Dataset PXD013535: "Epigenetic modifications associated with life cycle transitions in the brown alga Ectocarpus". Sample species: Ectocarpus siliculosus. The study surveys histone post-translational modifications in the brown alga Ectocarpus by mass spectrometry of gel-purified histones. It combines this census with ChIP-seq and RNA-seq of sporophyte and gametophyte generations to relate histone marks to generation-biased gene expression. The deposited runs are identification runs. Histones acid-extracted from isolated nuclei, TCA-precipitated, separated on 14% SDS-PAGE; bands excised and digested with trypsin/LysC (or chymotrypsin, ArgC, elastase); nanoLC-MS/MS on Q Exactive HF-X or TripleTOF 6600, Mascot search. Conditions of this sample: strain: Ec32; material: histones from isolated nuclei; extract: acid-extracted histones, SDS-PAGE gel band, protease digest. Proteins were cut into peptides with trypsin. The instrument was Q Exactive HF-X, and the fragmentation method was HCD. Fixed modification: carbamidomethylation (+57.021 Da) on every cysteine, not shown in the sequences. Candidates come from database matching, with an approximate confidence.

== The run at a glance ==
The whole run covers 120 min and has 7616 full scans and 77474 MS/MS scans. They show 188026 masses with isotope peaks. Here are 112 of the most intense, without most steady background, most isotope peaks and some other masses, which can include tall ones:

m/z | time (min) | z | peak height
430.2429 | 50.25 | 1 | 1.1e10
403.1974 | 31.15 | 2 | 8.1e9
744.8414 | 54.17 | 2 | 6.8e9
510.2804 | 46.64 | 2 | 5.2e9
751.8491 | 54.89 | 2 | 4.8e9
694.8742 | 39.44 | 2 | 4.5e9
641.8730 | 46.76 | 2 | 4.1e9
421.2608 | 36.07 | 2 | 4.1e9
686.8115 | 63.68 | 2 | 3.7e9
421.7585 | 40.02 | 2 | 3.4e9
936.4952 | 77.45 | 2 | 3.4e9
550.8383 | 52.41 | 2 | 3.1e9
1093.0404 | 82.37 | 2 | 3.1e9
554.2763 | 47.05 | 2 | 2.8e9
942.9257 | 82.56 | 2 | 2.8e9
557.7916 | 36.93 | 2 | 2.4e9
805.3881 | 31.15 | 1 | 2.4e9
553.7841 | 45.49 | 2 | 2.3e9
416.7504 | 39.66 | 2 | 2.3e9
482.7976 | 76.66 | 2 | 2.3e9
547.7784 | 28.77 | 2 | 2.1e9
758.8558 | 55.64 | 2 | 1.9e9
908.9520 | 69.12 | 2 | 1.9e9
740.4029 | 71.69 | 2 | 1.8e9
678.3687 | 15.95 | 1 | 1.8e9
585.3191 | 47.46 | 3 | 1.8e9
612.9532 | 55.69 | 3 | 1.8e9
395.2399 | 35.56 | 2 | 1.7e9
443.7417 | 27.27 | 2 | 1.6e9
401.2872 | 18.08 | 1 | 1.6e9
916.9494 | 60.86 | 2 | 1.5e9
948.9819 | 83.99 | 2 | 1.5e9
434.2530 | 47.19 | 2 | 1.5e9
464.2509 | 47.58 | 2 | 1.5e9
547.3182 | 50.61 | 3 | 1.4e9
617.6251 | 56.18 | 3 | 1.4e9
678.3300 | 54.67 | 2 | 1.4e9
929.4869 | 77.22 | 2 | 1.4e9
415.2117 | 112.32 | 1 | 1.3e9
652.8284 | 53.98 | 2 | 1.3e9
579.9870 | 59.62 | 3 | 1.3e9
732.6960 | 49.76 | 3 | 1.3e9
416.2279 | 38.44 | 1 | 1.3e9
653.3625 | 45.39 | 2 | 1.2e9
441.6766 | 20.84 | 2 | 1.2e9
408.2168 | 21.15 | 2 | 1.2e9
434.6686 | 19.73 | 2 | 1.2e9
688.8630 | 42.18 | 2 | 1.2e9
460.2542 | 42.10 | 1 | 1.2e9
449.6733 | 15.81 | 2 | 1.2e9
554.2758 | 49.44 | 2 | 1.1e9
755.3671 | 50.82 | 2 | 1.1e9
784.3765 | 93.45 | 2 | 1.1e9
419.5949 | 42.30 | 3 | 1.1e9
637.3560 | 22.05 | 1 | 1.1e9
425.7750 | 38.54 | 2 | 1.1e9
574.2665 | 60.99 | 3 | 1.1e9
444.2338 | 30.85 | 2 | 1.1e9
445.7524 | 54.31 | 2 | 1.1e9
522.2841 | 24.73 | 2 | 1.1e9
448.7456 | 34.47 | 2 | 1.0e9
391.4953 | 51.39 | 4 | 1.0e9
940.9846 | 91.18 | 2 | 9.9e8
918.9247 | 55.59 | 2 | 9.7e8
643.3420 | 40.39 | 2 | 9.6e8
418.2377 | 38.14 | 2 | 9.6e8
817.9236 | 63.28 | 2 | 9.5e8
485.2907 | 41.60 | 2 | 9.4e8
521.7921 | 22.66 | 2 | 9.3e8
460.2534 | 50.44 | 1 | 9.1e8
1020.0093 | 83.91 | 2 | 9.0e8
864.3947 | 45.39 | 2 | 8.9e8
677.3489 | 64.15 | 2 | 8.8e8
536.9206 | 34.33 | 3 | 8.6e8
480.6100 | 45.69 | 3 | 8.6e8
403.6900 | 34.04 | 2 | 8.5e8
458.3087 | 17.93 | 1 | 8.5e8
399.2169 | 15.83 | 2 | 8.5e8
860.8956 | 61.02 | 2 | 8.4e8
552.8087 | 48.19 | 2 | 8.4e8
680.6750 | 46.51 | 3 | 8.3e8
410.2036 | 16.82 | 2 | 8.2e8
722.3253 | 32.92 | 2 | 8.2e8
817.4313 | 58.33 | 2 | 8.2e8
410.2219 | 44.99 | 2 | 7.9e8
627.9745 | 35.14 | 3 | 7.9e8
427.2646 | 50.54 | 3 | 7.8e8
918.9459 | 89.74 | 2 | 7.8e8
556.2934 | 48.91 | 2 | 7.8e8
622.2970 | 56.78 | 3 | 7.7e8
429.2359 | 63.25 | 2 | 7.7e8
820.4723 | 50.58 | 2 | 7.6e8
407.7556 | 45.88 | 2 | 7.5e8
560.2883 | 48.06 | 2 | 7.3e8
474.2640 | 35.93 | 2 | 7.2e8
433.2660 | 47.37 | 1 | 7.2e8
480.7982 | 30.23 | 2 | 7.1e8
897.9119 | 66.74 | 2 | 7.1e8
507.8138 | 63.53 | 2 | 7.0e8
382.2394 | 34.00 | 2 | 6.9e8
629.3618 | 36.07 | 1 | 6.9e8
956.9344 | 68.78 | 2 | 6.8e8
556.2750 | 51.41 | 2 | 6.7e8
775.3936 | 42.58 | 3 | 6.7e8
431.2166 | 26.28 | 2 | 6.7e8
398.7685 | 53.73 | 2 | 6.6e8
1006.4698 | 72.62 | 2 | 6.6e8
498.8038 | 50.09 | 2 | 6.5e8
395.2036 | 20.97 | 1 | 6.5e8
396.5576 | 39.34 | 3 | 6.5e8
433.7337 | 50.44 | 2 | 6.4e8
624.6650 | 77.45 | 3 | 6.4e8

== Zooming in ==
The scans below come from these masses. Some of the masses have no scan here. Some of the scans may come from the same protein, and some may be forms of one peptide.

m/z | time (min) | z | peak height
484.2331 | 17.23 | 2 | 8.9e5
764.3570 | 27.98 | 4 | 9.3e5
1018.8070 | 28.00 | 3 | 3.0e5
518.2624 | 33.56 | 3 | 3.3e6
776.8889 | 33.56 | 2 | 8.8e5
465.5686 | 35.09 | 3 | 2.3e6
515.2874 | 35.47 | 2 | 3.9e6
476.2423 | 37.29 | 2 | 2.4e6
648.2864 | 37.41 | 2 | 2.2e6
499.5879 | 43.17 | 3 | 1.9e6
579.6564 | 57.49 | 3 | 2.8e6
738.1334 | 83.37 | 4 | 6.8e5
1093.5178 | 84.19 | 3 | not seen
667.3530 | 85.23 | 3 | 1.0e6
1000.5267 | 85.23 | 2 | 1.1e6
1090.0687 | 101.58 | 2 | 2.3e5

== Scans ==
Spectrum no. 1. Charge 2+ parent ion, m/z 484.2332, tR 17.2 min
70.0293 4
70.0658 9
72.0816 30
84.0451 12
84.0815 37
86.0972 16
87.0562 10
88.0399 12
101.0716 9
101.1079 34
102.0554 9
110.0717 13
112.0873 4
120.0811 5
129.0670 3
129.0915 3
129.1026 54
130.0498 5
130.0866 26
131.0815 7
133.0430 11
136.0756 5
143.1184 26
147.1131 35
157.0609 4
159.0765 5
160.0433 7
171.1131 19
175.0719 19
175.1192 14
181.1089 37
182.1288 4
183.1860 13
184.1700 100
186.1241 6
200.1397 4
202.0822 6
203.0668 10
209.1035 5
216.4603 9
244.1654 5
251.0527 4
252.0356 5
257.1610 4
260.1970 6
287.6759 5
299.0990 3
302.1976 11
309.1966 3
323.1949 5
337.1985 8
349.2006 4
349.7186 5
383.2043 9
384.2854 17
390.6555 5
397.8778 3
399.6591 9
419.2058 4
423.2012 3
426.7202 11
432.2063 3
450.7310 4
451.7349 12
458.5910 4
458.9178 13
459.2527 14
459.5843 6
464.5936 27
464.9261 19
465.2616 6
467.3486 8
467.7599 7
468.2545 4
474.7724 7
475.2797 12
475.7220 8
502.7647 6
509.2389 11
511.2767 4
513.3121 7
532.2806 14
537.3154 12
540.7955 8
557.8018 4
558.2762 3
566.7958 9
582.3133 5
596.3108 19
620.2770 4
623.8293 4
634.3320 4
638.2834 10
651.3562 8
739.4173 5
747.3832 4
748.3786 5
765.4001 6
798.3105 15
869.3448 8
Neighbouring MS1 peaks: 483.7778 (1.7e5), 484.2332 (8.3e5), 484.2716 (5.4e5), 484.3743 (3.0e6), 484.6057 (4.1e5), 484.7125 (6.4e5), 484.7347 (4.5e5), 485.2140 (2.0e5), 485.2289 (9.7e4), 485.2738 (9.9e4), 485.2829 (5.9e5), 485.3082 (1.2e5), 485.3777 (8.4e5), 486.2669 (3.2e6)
Identified fragments: {"147.1131": "y1", "537.3154": "y4", "651.3562": "y5", "765.4001": "y6", "383.2043": "y6 2+", "426.7202": "y7 2+", "203.0668": "b2", "129.1026": "y1-H2O", "130.0866": "y1-NH3", "634.3320": "y5-NH3", "748.3786": "y6-NH3", "299.0990": "b3-H2O", "88.0399": "a1", "175.0719": "a2", "475.7220": "parent-NH3 2+", "84.0815": "Imm-K-NH3", "87.0562": "Imm-N", "101.1079": "Imm-K", "112.0873": "Imm-R-NH3", "120.0811": "Imm-F"}
Best candidate: DSNNSFRK
Confidence in the match: confident
Could also be: none in contention
Likely also present: VACETCTK (2+, m/z 484.71): b2 171.1131, y4 509.2389, y5 638.2834, y6 798.3105, y7 869.3448

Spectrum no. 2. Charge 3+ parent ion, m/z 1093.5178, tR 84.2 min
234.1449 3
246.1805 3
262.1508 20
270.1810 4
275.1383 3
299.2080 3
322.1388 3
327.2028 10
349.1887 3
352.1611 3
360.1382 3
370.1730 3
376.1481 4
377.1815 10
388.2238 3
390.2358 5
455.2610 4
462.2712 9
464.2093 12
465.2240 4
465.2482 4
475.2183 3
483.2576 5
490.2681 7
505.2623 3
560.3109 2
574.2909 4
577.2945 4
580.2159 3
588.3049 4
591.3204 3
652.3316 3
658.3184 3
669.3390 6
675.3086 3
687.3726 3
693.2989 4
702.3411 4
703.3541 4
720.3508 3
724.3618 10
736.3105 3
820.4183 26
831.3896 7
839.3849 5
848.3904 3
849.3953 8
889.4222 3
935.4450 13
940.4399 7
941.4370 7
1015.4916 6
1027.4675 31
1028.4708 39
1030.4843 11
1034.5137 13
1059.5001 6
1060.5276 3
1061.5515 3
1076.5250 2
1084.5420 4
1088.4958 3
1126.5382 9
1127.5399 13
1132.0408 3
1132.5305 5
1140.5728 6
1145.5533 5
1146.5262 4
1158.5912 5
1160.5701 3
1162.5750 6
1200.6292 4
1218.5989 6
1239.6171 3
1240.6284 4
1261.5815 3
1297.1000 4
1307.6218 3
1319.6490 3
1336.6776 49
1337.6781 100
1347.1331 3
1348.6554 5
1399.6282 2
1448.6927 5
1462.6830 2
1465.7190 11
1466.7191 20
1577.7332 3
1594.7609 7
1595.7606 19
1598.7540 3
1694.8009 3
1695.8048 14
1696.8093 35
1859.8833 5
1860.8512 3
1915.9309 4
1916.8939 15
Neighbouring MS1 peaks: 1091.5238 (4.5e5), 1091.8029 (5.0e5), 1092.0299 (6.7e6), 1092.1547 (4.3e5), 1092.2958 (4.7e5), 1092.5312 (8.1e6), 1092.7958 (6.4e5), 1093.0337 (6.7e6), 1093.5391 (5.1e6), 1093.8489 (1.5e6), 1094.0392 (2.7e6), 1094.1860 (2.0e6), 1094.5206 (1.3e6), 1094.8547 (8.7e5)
Identified fragments: {"234.1449": "y2", "390.2358": "y4", "505.2623": "y5", "652.3316": "y6", "820.4183": "y8", "935.4450": "y9", "1034.5137": "y10", "1162.5750": "y11", "1348.6554": "y12", "370.1730": "b5", "483.2576": "b6", "669.3390": "b7", "1140.5728": "b11", "1145.5533": "y11-NH3", "1297.1000": "y23-NH3 2+", "352.1611": "b5-H2O", "465.2482": "b6-H2O", "455.2610": "a6"}
Best candidate: GSGPAIWVDKEPFEDTSNWQVDPAFDGVSK
Confidence in the match: fairly confident
Could also be: none in contention
Likely also present: GVIGYTEEPLVSTDFISDSR (2+, m/z 1093.04): y2 262.1508, b3 270.1810, b4 327.2028, y3 377.1815, y4 464.2093, b5 490.2681, y5 577.2945, y6 724.3618, y7 839.3849, b8 849.3953, y8 940.4399, y9 1027.4675, y10 1126.5382, y11 1239.6171, y12 1336.6776, y13 1465.7190, y14 1594.7609, y15 1695.8048

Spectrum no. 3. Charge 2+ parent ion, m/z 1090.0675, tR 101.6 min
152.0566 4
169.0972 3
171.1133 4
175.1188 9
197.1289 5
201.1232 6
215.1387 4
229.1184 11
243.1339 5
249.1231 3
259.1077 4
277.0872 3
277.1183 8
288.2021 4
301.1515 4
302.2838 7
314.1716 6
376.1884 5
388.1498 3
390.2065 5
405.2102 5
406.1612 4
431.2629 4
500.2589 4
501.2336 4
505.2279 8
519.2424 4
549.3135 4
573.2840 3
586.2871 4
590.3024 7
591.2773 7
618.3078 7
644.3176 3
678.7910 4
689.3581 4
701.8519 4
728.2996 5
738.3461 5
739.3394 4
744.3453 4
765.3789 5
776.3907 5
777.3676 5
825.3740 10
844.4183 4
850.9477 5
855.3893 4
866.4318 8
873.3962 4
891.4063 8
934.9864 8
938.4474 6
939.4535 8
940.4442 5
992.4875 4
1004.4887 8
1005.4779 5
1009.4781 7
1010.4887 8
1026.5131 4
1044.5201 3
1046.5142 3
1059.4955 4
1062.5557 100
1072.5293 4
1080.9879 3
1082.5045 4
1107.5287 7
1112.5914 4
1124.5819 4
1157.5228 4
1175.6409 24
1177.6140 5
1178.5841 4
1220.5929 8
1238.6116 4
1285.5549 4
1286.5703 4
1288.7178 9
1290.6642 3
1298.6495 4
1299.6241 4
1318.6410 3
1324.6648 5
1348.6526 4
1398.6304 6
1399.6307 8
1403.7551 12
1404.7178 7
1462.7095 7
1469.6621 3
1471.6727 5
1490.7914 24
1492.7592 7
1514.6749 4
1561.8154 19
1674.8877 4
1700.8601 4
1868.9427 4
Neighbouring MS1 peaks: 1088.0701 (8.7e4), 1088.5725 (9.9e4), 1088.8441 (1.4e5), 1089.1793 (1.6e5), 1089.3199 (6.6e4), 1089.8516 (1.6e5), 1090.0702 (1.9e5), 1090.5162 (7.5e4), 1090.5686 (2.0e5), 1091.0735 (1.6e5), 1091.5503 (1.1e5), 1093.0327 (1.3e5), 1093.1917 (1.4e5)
Identified fragments: {"175.1188": "y1", "288.2021": "y2", "549.3135": "y4", "765.3789": "y6", "866.4318": "y7", "1062.5557": "y9", "1175.6409": "y10", "1288.7178": "y11", "1403.7551": "y12", "1490.7914": "y13", "1561.8154": "y14", "1674.8877": "y15", "229.1184": "b2", "376.1884": "b3", "505.2279": "b4", "618.3078": "b5", "689.3581": "b6", "776.3907": "b7", "891.4063": "b8", "1004.4887": "b9", "873.3962": "b8-H2O", "201.1232": "a2", "197.1289": "PV internal", "215.1387": "EL-CO internal", "243.1339": "EL internal", "249.1231": "EF-CO internal", "259.1077": "EF-H2O internal", "277.1183": "EF internal", "314.1716": "ELA internal", "388.1498": "EFE-H2O internal", "406.1612": "EFE internal", "519.2424": "EFEL internal"}
Best candidate: VEFELASDLLPVTSENFLR
Confidence in the match: confident
Could also be: none in contention

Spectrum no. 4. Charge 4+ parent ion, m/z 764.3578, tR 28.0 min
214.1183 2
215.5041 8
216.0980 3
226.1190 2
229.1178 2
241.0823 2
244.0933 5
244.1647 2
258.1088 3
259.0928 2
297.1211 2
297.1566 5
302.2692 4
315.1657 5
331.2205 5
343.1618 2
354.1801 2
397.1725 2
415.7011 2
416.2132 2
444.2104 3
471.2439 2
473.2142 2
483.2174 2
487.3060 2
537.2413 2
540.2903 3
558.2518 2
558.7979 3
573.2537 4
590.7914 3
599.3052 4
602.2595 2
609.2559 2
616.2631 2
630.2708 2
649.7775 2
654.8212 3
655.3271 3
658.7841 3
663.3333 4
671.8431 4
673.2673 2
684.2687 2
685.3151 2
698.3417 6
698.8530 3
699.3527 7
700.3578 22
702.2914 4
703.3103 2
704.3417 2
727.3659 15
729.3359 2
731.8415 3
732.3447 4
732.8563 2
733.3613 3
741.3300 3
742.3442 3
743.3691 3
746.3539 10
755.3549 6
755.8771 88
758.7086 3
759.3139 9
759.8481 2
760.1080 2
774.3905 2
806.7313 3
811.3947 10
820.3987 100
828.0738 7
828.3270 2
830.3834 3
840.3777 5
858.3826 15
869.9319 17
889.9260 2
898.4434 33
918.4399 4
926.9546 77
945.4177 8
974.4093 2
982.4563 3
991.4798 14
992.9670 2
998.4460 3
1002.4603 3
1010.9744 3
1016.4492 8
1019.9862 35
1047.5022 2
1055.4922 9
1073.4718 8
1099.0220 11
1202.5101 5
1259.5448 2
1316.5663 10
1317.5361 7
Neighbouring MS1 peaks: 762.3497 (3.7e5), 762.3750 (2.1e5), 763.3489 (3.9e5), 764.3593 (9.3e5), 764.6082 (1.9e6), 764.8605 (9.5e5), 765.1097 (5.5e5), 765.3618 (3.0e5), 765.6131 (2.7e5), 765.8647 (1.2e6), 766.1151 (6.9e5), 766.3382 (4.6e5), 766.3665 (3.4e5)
Identified fragments: {"331.2205": "y2", "471.2439": "y7 2+", "599.3052": "y9 2+", "663.3333": "y10 2+", "698.8530": "y11 2+", "727.3659": "y12 2+", "755.8771": "y13 2+", "820.3987": "y14 2+", "869.9319": "y15 2+", "898.4434": "y16 2+", "926.9546": "y17 2+", "991.4798": "y18 2+", "1019.9862": "y19 2+", "1055.4922": "y20 2+", "1099.0220": "y21 2+", "828.0738": "y24 3+", "315.1657": "b3", "444.2104": "b4", "573.2537": "b5", "702.2914": "b6", "759.3139": "b7", "858.3826": "b8", "945.4177": "b9", "473.2142": "b9 2+", "1016.4492": "b10", "1073.4718": "b11", "537.2413": "b11 2+", "1202.5101": "b12", "1259.5448": "b13", "630.2708": "b13 2+", "1316.5663": "b14", "658.7841": "b14 2+", "540.2903": "y4-NH3", "590.7914": "y9-NH3 2+", "654.8212": "y10-NH3 2+", "811.3947": "y14-H2O 2+", "889.9260": "y16-NH3 2+", "918.4399": "y17-NH3 2+", "982.4563": "y18-H2O 2+", "1010.9744": "y19-H2O 2+", "297.1566": "b3-H2O", "840.3777": "b8-H2O", "998.4460": "b10-H2O", "649.7775": "b14-H2O 2+", "416.2132": "a4", "830.3834": "a8", "759.8481": "parent-H2O 4+", "760.1080": "parent-NH3 4+", "214.1183": "GGV internal", "216.0980": "SAG internal", "226.1190": "QP internal", "229.1178": "VE internal", "241.0823": "EE-H2O internal", "244.0933": "GEG internal", "258.1088": "AGE internal", "259.0928": "EE internal", "343.1618": "EGGV internal", "354.1801": "QQP internal", "483.2174": "QQPE internal", "655.3271": "y10-NH3 2+ M+1"}
Best candidate: GKEEEEGVSAGEGGVEGGAQQQQQQPERR
Confidence in the match: confident
Could also be: none in contention

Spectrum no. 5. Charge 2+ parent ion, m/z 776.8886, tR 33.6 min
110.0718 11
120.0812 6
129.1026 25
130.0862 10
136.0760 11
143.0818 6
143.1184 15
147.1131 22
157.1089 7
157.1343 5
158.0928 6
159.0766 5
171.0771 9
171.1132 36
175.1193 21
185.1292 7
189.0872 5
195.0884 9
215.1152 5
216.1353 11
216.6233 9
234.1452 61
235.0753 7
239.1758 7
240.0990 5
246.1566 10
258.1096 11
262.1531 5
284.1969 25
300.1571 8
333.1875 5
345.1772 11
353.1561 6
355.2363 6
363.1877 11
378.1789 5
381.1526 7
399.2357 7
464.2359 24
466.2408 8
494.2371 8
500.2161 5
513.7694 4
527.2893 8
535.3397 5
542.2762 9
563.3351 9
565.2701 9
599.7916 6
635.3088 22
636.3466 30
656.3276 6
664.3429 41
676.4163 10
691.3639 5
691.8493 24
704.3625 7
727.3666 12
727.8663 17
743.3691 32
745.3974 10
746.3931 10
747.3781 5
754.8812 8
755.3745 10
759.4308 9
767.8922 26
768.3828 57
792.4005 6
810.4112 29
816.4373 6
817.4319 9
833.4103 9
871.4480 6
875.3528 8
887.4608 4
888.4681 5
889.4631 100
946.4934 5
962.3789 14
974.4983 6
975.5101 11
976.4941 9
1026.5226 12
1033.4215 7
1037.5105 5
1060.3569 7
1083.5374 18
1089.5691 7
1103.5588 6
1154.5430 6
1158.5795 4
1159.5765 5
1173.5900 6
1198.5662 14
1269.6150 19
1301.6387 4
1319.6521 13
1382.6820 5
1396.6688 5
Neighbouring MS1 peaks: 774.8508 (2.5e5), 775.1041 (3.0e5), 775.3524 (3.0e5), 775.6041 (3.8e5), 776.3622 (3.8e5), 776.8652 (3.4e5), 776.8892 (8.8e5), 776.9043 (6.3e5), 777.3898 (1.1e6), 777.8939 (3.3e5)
Identified fragments: {"175.1193": "y1", "466.2408": "y4", "810.4112": "y8", "1154.5430": "y12", "1396.6688": "y14", "399.2357": "b3", "743.3691": "b7", "1158.5795": "b12", "157.1089": "y1-H2O", "158.0928": "y1-NH3", "215.1152": "y2-NH3", "378.1789": "y3-NH3", "792.4005": "y8-H2O", "767.8922": "parent-H2O 2+", "768.3828": "parent-NH3 2+", "345.1772": "SAVS internal", "136.0760": "Imm-Y", "1159.5765": "b12 M+1"}
Best candidate: RLETAGDSAVSAYGR
Confidence in the match: fairly confident
Could also be: none in contention

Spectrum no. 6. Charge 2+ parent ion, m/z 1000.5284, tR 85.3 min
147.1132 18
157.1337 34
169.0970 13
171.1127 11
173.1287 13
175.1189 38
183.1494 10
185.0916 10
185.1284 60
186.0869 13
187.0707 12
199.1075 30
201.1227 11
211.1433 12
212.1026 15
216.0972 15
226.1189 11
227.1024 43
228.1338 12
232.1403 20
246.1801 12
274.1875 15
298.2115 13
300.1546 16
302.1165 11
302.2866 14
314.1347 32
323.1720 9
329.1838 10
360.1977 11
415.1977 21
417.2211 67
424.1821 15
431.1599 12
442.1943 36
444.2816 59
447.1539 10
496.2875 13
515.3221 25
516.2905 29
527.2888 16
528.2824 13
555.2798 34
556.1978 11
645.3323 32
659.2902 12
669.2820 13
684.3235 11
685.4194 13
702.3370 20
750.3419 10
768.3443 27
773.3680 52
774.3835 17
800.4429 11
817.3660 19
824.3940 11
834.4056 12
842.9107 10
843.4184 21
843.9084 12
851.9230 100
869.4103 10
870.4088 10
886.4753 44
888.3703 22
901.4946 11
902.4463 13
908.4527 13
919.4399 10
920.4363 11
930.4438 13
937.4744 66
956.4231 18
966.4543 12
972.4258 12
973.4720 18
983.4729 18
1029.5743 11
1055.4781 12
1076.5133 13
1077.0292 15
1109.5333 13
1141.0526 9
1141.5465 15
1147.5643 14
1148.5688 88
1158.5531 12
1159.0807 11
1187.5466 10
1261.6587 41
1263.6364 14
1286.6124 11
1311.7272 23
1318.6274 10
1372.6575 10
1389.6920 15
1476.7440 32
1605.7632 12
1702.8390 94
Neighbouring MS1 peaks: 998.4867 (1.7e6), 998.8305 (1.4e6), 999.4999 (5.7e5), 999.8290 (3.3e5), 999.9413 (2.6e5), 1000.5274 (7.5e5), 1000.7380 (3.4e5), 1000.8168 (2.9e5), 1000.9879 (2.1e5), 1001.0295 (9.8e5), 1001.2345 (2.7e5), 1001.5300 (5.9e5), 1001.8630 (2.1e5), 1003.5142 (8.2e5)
Identified fragments: {"175.1189": "y1", "232.1403": "y2", "360.1977": "y3", "417.2211": "y4", "516.2905": "y5", "645.3323": "y6", "886.4753": "y8", "1148.5688": "y10", "1261.6587": "y11", "1476.7440": "y13", "1702.8390": "y15", "851.9230": "y15 2+", "185.1284": "b2", "298.2115": "b3", "842.9107": "y15-H2O 2+", "843.4184": "y15-NH3 2+", "157.1337": "a2", "314.1347": "PES internal", "329.1838": "SQL internal", "442.1943": "PESQ internal", "555.2798": "PESQL internal"}
Best candidate: ALIPESQLFDLQEVGQGR
Confidence in the match: confident
Could also be: none in contention

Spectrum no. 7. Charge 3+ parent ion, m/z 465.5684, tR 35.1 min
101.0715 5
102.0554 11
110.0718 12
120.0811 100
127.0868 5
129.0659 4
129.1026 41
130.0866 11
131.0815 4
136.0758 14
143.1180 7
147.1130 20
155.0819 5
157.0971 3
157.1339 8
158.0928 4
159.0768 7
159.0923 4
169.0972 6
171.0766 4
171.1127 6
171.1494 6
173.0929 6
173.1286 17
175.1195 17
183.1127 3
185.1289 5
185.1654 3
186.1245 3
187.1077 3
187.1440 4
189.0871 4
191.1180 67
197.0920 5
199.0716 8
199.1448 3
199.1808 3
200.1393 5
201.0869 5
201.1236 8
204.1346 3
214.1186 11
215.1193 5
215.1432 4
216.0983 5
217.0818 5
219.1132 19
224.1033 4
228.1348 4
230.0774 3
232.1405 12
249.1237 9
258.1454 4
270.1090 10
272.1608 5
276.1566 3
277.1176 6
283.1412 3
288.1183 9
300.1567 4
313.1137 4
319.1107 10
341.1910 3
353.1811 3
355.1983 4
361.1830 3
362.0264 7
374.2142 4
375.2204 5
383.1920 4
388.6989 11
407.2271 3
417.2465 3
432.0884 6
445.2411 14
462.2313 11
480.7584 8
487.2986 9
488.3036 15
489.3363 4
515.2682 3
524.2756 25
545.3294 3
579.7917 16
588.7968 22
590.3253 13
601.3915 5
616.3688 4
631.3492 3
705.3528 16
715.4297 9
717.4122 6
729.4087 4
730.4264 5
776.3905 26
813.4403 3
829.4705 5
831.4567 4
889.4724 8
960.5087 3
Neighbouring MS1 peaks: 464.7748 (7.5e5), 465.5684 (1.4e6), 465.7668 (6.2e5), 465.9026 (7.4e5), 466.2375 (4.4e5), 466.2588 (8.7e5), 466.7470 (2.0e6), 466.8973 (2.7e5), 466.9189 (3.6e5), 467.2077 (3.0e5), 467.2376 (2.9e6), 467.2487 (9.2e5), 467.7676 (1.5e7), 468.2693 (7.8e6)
Identified fragments: {"175.1195": "y1", "232.1405": "y2", "361.1830": "y3", "462.2313": "y4", "590.3253": "y5", "705.3528": "y6", "353.1811": "y6 2+", "776.3905": "y7", "388.6989": "y7 2+", "889.4724": "y8", "445.2411": "y8 2+", "960.5087": "y9", "480.7584": "y9 2+", "524.2756": "y10 2+", "588.7968": "y11 2+", "219.1132": "b2", "158.0928": "y1-NH3", "515.2682": "y10-H2O 2+", "579.7917": "y11-H2O 2+", "191.1180": "a2", "131.0815": "SA-CO internal", "157.1339": "AL-CO internal", "159.0768": "SA internal", "185.1289": "AL internal", "189.0871": "ES-CO internal", "199.0716": "ES-H2O internal", "217.0818": "ES internal", "249.1237": "FE-CO internal", "270.1090": "ESA-H2O internal", "272.1608": "SAL internal", "277.1176": "FE internal", "288.1183": "ESA internal", "300.1567": "LAD internal", "102.0554": "Imm-E", "120.0811": "Imm-F"}
Best candidate: AFESALADKTEGR
Confidence in the match: confident
Could also be: none in contention

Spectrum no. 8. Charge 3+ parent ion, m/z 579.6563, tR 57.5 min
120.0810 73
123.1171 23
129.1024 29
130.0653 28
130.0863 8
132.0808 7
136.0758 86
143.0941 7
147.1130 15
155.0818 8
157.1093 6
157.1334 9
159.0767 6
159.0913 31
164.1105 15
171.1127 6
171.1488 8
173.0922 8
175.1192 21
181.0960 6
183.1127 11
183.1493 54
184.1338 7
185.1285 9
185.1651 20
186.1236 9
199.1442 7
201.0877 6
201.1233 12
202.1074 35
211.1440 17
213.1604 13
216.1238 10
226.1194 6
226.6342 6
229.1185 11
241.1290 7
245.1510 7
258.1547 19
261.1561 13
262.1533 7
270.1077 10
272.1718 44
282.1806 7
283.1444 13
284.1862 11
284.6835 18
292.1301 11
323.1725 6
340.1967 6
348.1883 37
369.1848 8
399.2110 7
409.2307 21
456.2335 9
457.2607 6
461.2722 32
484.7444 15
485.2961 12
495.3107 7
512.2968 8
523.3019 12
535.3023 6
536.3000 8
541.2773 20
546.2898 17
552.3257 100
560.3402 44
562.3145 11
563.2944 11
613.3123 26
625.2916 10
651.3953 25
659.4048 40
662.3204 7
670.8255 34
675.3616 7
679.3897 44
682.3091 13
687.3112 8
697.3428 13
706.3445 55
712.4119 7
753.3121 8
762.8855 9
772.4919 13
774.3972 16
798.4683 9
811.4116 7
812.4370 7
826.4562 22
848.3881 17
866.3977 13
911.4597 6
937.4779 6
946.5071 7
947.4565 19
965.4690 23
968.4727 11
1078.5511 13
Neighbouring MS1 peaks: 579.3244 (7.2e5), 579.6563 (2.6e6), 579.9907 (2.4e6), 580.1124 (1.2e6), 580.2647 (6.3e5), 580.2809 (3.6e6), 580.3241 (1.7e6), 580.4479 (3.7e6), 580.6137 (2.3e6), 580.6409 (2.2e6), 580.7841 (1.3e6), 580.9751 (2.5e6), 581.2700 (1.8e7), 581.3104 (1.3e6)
Identified fragments: {"147.1130": "y1", "261.1561": "y2", "348.1883": "y3", "461.2722": "y4", "560.3402": "y5", "659.4048": "y6", "772.4919": "y7", "812.4370": "y16 2+", "229.1185": "b2", "625.2916": "b6", "682.3091": "b7", "866.3977": "b9", "965.4690": "b10", "1078.5511": "b11", "129.1024": "y1-H2O", "130.0863": "y1-NH3", "848.3881": "b9-H2O", "947.4565": "b10-H2O", "201.1233": "a2", "937.4779": "a10"}
Best candidate: IDSTHAGPSVLVVISNK
Confidence in the match: confident
Could also be: none in contention

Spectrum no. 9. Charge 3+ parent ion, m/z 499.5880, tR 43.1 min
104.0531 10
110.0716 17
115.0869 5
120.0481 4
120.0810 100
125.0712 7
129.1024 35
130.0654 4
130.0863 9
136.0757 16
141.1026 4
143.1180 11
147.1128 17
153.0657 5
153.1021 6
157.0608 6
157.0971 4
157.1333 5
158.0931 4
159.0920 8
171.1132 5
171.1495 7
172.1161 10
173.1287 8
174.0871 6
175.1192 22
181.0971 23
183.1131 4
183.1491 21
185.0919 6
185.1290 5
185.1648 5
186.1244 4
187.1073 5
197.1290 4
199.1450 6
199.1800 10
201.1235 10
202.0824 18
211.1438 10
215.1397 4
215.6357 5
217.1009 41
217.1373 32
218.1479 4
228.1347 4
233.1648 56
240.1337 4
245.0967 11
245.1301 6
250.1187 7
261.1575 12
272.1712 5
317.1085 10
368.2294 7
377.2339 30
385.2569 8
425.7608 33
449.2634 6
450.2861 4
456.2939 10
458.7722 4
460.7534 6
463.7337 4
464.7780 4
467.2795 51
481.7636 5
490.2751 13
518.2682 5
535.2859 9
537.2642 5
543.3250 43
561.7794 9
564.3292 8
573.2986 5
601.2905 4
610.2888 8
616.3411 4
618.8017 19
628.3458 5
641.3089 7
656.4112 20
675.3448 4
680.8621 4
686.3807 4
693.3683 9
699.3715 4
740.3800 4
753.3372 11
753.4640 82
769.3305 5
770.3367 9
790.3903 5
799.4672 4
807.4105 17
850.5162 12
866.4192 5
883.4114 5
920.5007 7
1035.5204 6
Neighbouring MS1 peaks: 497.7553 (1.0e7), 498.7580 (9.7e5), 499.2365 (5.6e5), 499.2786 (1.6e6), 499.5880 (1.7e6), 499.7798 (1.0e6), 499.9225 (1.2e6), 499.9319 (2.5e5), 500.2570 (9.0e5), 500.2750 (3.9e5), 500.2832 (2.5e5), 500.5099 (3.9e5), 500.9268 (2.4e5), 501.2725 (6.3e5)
Identified fragments: {"147.1128": "y1", "450.2861": "y3", "564.3292": "y4", "693.3683": "y5", "807.4105": "y6", "920.5007": "y7", "460.7534": "y7 2+", "1035.5204": "y8", "518.2682": "y8 2+", "561.7794": "y9 2+", "618.8017": "y10 2+", "675.3448": "y11 2+", "261.1575": "b2", "129.1024": "y1-H2O", "130.0863": "y1-NH3", "790.3903": "y6-NH3", "610.2888": "y10-NH3 2+", "233.1648": "a2", "317.1085": "NSD internal", "120.0810": "Imm-F"}
Best candidate: FINSDLNENFRK
Confidence in the match: confident
Could also be: none in contention
Likely also present: M[Oxidation]PPLSAPLR (2+, m/z 499.28): y1 175.1192, b2 245.0967, y3 385.2569, y4 456.2939, y5 543.3250, y6 656.4112, y7 753.4640, y8 850.5162

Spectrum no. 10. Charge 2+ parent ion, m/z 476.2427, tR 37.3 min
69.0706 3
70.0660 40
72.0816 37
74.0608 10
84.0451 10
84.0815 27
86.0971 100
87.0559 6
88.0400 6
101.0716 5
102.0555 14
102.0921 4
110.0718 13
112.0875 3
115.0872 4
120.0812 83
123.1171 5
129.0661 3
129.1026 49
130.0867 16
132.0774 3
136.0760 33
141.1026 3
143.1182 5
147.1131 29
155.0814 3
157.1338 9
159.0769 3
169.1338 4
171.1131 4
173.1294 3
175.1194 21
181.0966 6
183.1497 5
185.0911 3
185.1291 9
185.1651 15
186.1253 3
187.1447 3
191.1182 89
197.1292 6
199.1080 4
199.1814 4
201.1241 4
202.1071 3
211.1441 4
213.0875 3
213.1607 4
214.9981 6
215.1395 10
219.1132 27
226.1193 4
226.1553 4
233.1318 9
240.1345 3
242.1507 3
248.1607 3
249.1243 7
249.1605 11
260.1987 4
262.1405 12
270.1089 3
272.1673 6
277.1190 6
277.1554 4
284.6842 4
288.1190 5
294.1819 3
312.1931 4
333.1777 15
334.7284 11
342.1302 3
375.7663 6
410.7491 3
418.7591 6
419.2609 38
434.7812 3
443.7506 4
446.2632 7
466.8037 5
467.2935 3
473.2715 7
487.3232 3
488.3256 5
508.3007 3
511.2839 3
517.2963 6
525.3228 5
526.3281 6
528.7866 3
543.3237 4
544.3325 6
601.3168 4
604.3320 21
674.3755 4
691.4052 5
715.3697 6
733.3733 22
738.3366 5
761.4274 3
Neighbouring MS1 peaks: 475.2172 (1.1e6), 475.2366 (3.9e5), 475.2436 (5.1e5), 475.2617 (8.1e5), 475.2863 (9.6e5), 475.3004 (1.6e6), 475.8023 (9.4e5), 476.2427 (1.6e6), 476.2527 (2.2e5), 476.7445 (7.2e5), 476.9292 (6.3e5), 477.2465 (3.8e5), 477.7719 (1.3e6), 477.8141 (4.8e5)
Relative to scan 7, the neutral mass is about 443.21 Da lighter. The peaks in common include scan 7's b2. Shifted by that mass: that scan's y5 to 147.1131 (y1 here), y6 to 262.1405 (y2 here), y7 to 333.1777 (y3 here), y8 to 446.2632 (y4 here), y9 to 517.2963 (y5 here).
Identified fragments: {"147.1131": "y1", "262.1405": "y2", "333.1777": "y3", "446.2632": "y4", "517.2963": "y5", "604.3320": "y6", "733.3733": "y7", "219.1132": "b2", "129.1026": "y1-H2O", "130.0867": "y1-NH3", "715.3697": "y7-H2O", "191.1182": "a2", "270.1089": "ESA-H2O internal", "288.1190": "ESA internal", "84.0451": "Imm-E-H2O", "84.0815": "Imm-K-NH3", "86.0971": "Imm-L/I", "88.0400": "Imm-D", "102.0555": "Imm-E", "120.0812": "Imm-F"}
Best candidate: AFESALADK
Confidence in the match: confident
Could also be: none in contention

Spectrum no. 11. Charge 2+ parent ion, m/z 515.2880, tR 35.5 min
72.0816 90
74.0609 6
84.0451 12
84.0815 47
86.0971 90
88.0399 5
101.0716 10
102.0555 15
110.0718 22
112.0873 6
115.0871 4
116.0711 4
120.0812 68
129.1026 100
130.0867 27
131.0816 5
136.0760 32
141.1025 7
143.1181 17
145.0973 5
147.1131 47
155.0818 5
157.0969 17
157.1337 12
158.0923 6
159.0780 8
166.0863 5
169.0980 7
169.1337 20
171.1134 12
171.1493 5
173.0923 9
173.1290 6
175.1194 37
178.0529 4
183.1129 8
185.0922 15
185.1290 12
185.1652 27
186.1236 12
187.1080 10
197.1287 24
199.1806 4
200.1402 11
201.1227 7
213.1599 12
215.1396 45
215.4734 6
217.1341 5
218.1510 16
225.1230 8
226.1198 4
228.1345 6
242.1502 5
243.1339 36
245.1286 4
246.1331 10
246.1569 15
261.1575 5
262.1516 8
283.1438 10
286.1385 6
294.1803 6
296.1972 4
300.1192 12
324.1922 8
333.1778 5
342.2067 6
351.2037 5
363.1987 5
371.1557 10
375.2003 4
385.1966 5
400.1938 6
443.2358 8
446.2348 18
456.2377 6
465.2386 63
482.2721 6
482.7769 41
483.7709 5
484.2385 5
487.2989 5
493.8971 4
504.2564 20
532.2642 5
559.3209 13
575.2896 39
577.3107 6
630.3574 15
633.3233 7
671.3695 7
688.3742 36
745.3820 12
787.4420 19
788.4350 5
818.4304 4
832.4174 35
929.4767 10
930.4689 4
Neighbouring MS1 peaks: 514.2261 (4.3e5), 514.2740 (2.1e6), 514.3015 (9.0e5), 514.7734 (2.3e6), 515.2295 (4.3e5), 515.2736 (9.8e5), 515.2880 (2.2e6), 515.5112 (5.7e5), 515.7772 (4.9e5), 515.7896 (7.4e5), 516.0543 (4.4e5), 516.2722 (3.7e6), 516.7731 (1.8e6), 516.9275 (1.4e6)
Identified fragments: {"175.1194": "y1", "262.1516": "y2", "504.2564": "y4", "575.2896": "y5", "688.3742": "y6", "787.4420": "y7", "243.1339": "b2", "342.2067": "b3", "158.0923": "y1-NH3", "245.1286": "y2-NH3", "225.1230": "b2-H2O", "324.1922": "b3-H2O", "102.0555": "a1", "215.1396": "a2", "72.0816": "Imm-V", "84.0451": "Imm-E-H2O", "86.0971": "Imm-L/I", "101.0716": "Imm-Q", "112.0873": "Imm-R-NH3"}
Best candidate: ELVLANQSR
Confidence in the match: fairly confident
Could also be: none in contention

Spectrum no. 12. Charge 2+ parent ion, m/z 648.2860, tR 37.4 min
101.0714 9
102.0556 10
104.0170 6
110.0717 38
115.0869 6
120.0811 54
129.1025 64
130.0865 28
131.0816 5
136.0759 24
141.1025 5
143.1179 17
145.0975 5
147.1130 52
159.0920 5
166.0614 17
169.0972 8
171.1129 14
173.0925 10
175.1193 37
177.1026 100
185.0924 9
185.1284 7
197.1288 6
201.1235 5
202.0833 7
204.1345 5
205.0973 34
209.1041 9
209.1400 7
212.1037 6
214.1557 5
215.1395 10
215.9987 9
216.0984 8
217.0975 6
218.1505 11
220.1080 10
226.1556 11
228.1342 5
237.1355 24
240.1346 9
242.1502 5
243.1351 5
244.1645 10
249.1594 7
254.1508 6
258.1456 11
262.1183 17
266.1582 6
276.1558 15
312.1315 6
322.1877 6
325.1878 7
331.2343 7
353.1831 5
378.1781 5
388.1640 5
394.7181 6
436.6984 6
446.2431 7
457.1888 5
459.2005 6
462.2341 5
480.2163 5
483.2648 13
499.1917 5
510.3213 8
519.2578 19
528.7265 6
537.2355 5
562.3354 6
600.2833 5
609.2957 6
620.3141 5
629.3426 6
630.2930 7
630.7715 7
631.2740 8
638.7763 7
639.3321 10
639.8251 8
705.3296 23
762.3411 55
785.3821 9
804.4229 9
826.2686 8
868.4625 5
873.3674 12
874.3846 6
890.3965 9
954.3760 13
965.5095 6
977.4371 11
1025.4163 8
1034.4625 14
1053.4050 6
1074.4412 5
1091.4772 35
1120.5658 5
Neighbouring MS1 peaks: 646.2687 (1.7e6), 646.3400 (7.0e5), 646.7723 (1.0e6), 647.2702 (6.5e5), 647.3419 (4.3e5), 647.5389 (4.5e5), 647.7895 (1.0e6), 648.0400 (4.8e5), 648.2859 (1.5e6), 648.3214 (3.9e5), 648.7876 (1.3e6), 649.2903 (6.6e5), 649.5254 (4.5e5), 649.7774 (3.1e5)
Identified fragments: {"147.1130": "y1", "276.1558": "y2", "462.2341": "y3", "519.2578": "y4", "705.3296": "y6", "762.3411": "y7", "890.3965": "y8", "977.4371": "y9", "1034.4625": "y10", "1091.4772": "y11", "205.0973": "b2", "262.1183": "b3", "129.1025": "y1-H2O", "130.0865": "y1-NH3", "258.1456": "y2-H2O", "630.2930": "y5-H2O", "631.2740": "y5-NH3", "873.3674": "y8-NH3", "436.6984": "y8-H2O 2+", "480.2163": "y9-H2O 2+", "1074.4412": "y11-NH3", "537.2355": "y11-H2O 2+", "388.1640": "b5-H2O", "177.1026": "a2", "202.0833": "GGS internal", "216.0984": "SQ internal", "101.0714": "Imm-Q", "102.0556": "Imm-E", "120.0811": "Imm-F", "159.0920": "Imm-W"}
Best candidate: GFGGSQGGEGWEK
Confidence in the match: confident
Could also be: none in contention

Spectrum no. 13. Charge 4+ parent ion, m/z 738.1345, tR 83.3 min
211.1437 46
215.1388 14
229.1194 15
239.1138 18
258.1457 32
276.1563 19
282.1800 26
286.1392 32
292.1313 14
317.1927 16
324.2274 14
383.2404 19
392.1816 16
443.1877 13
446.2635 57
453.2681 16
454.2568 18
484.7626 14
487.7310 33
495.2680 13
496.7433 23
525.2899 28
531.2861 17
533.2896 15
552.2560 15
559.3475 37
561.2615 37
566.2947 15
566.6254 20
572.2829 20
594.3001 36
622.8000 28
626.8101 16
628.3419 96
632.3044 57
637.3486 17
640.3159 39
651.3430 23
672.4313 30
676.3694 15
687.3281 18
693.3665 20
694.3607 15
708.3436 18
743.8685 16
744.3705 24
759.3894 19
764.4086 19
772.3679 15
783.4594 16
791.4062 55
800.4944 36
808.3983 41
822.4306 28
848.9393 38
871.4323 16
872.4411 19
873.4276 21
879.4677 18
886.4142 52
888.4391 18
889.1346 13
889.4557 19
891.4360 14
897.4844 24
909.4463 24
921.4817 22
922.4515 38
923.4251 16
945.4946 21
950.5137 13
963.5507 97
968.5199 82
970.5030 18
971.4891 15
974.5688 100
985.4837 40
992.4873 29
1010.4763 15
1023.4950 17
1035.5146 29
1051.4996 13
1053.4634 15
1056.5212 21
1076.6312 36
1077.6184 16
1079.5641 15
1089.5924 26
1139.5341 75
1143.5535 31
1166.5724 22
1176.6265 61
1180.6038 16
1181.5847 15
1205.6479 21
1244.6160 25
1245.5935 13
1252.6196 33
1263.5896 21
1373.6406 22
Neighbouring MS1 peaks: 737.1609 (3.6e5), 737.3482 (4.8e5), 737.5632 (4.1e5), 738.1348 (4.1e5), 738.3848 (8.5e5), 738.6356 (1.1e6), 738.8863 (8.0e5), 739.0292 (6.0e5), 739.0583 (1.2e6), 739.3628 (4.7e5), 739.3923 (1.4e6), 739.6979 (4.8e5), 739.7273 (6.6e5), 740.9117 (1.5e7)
Identified fragments: {"317.1927": "y3", "454.2568": "y4", "525.2899": "y5", "640.3159": "y6", "886.4142": "y8", "985.4837": "y9", "1056.5212": "y10", "1143.5535": "y11", "572.2829": "y11 2+", "1244.6160": "y12", "622.8000": "y12 2+", "1373.6406": "y13", "687.3281": "y13 2+", "743.8685": "y14 2+", "848.9393": "y16 2+", "566.2947": "y16 3+", "945.4946": "y27 3+", "286.1392": "b3", "1079.5641": "y11-CH4SO", "1180.6038": "y12-CH4SO", "791.4062": "y15-H2O 2+", "258.1457": "a3", "282.1800": "LAP internal", "324.2274": "PLL internal", "453.2681": "PLLE internal", "495.2680": "PLFH internal", "566.6254": "y16 3+ M+1", "744.3705": "y14 2+ M+1"}
Best candidate: DAVPLFHTSTLAPLLETSAVM[Oxidation]VDAHAAR
Confidence in the match: confident
Could also be: none in contention
Likely also present: RGPPADVDTTELYQILGIEK (3+, m/z 739.06): y2 276.1563, y4 446.2635, y5 559.3475, b6 594.3001, y6 672.4313, b7 693.3665, b8 808.3983, b9 909.4463, y8 963.5507, y9 1076.6312, b11 1139.5341, b12 1252.6196

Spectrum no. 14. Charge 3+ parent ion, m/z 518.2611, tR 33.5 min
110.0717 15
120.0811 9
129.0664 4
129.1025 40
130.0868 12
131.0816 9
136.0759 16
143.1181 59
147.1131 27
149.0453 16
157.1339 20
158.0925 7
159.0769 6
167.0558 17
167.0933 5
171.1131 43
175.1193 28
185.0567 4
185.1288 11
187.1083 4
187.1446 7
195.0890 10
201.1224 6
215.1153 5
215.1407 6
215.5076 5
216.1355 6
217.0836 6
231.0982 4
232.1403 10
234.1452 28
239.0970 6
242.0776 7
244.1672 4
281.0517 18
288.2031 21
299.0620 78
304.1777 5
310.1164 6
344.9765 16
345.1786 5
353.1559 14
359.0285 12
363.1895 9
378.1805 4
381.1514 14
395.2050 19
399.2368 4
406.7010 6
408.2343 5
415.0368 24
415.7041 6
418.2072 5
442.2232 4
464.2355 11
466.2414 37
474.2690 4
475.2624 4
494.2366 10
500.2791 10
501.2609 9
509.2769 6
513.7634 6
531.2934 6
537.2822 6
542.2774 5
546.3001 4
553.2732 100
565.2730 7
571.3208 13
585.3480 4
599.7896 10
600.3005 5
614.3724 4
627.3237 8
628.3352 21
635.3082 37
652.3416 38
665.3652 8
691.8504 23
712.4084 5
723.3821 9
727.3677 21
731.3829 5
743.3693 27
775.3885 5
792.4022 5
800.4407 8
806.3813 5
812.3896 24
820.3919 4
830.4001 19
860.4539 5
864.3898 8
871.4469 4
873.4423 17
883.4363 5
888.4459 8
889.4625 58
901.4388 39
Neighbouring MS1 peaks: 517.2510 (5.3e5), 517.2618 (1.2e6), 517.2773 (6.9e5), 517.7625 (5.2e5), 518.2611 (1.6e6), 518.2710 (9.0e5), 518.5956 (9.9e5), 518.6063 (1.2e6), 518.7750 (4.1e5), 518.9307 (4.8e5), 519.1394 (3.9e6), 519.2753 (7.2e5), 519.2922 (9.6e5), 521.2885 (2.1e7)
The same neutral mass as scan 5, in a different charge state and at about the same time. The peaks in common include that scan's b3, b7, y1 and y4.
Identified fragments: {"175.1193": "y1", "232.1403": "y2", "395.2050": "y3", "466.2414": "y4", "553.2732": "y5", "652.3416": "y6", "723.3821": "y7", "399.2368": "b3", "500.2791": "b4", "571.3208": "b5", "743.3693": "b7", "830.4001": "b8", "415.7041": "b8 2+", "901.4388": "b9", "158.0925": "y1-NH3", "215.1153": "y2-NH3", "378.1805": "y3-NH3", "792.4022": "y8-H2O", "812.3896": "b8-H2O", "406.7010": "b8-H2O 2+", "883.4363": "b9-H2O", "873.4423": "a9", "345.1786": "SAVS internal", "136.0759": "Imm-Y"}
Best candidate: RLETAGDSAVSAYGR
Confidence in the match: confident
Could also be: none in contention

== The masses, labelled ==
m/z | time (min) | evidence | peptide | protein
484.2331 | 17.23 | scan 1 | DSNNSFRK | COX4 neighbour (D8LMA2)
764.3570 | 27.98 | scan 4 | GKEEEEGVSAGEGGVEGGAQQQQQQPERR | Ribosomal protein L25, Ctc-form (D8LGR2)
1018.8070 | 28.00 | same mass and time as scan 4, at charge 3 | GKEEEEGVSAGEGGVEGGAQQQQQQPERR | Ribosomal protein L25, Ctc-form (D8LGR2)
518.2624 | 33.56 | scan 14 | RLETAGDSAVSAYGR | COX4 neighbour (D8LMA2)
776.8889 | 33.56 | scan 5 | RLETAGDSAVSAYGR | COX4 neighbour (D8LMA2)
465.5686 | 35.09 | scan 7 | AFESALADKTEGR | COX4 neighbour (D8LMA2)
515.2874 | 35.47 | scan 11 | ELVLANQSR | Ribosomal protein L25, Ctc-form (D8LGR2)
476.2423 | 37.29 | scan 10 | AFESALADK | COX4 neighbour (D8LMA2)
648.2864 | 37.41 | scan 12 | GFGGSQGGEGWEK | DUSP domain-containing protein (D7FI23)
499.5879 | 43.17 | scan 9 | FINSDLNENFRK | Ribosomal protein L25, Ctc-form (D8LGR2)
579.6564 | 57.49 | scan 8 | IDSTHAGPSVLVVISNK | COX4 neighbour (D8LMA2)
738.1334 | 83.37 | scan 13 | DAVPLFHTSTLAPLLETSAVM[Oxidation]VDAHAAR | COX4 neighbour (D8LMA2)
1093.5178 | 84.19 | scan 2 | GSGPAIWVDKEPFEDTSNWQVDPAFDGVSK | DUSP domain-containing protein (D7FI23)
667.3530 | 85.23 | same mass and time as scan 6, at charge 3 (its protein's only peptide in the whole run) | ALIPESQLFDLQEVGQGR | Diacylglycerol kinase (D7FZ01) (rests on one peptide)
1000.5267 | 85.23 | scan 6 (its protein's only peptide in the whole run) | ALIPESQLFDLQEVGQGR | Diacylglycerol kinase (D7FZ01) (rests on one peptide)
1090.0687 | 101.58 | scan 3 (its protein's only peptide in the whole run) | VEFELASDLLPVTSENFLR | Peptidyl-prolyl cis-trans isomerase (D7G0W9) (rests on one peptide)

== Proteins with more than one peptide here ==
- Scans 1, 5, 7, 8, 10, 13 and 14: 6 peptides of COX4 neighbour (Esi_0004_0061, D8LMA2). These scans cover residues 46-73, 104-143 and 156-168 of its 191 residues.
- Scans 2 and 12: 2 peptides of DUSP domain-containing protein (Esi_0117_0008, D7FI23). These scans cover residues 125-154 and 160-172 of its 292 residues.
- Scans 4, 9 and 11: 3 peptides of Ribosomal protein L25, Ctc-form (Esi_0176_0029, D8LGR2). These scans cover residues 124-161 and 189-200 of its 293 residues.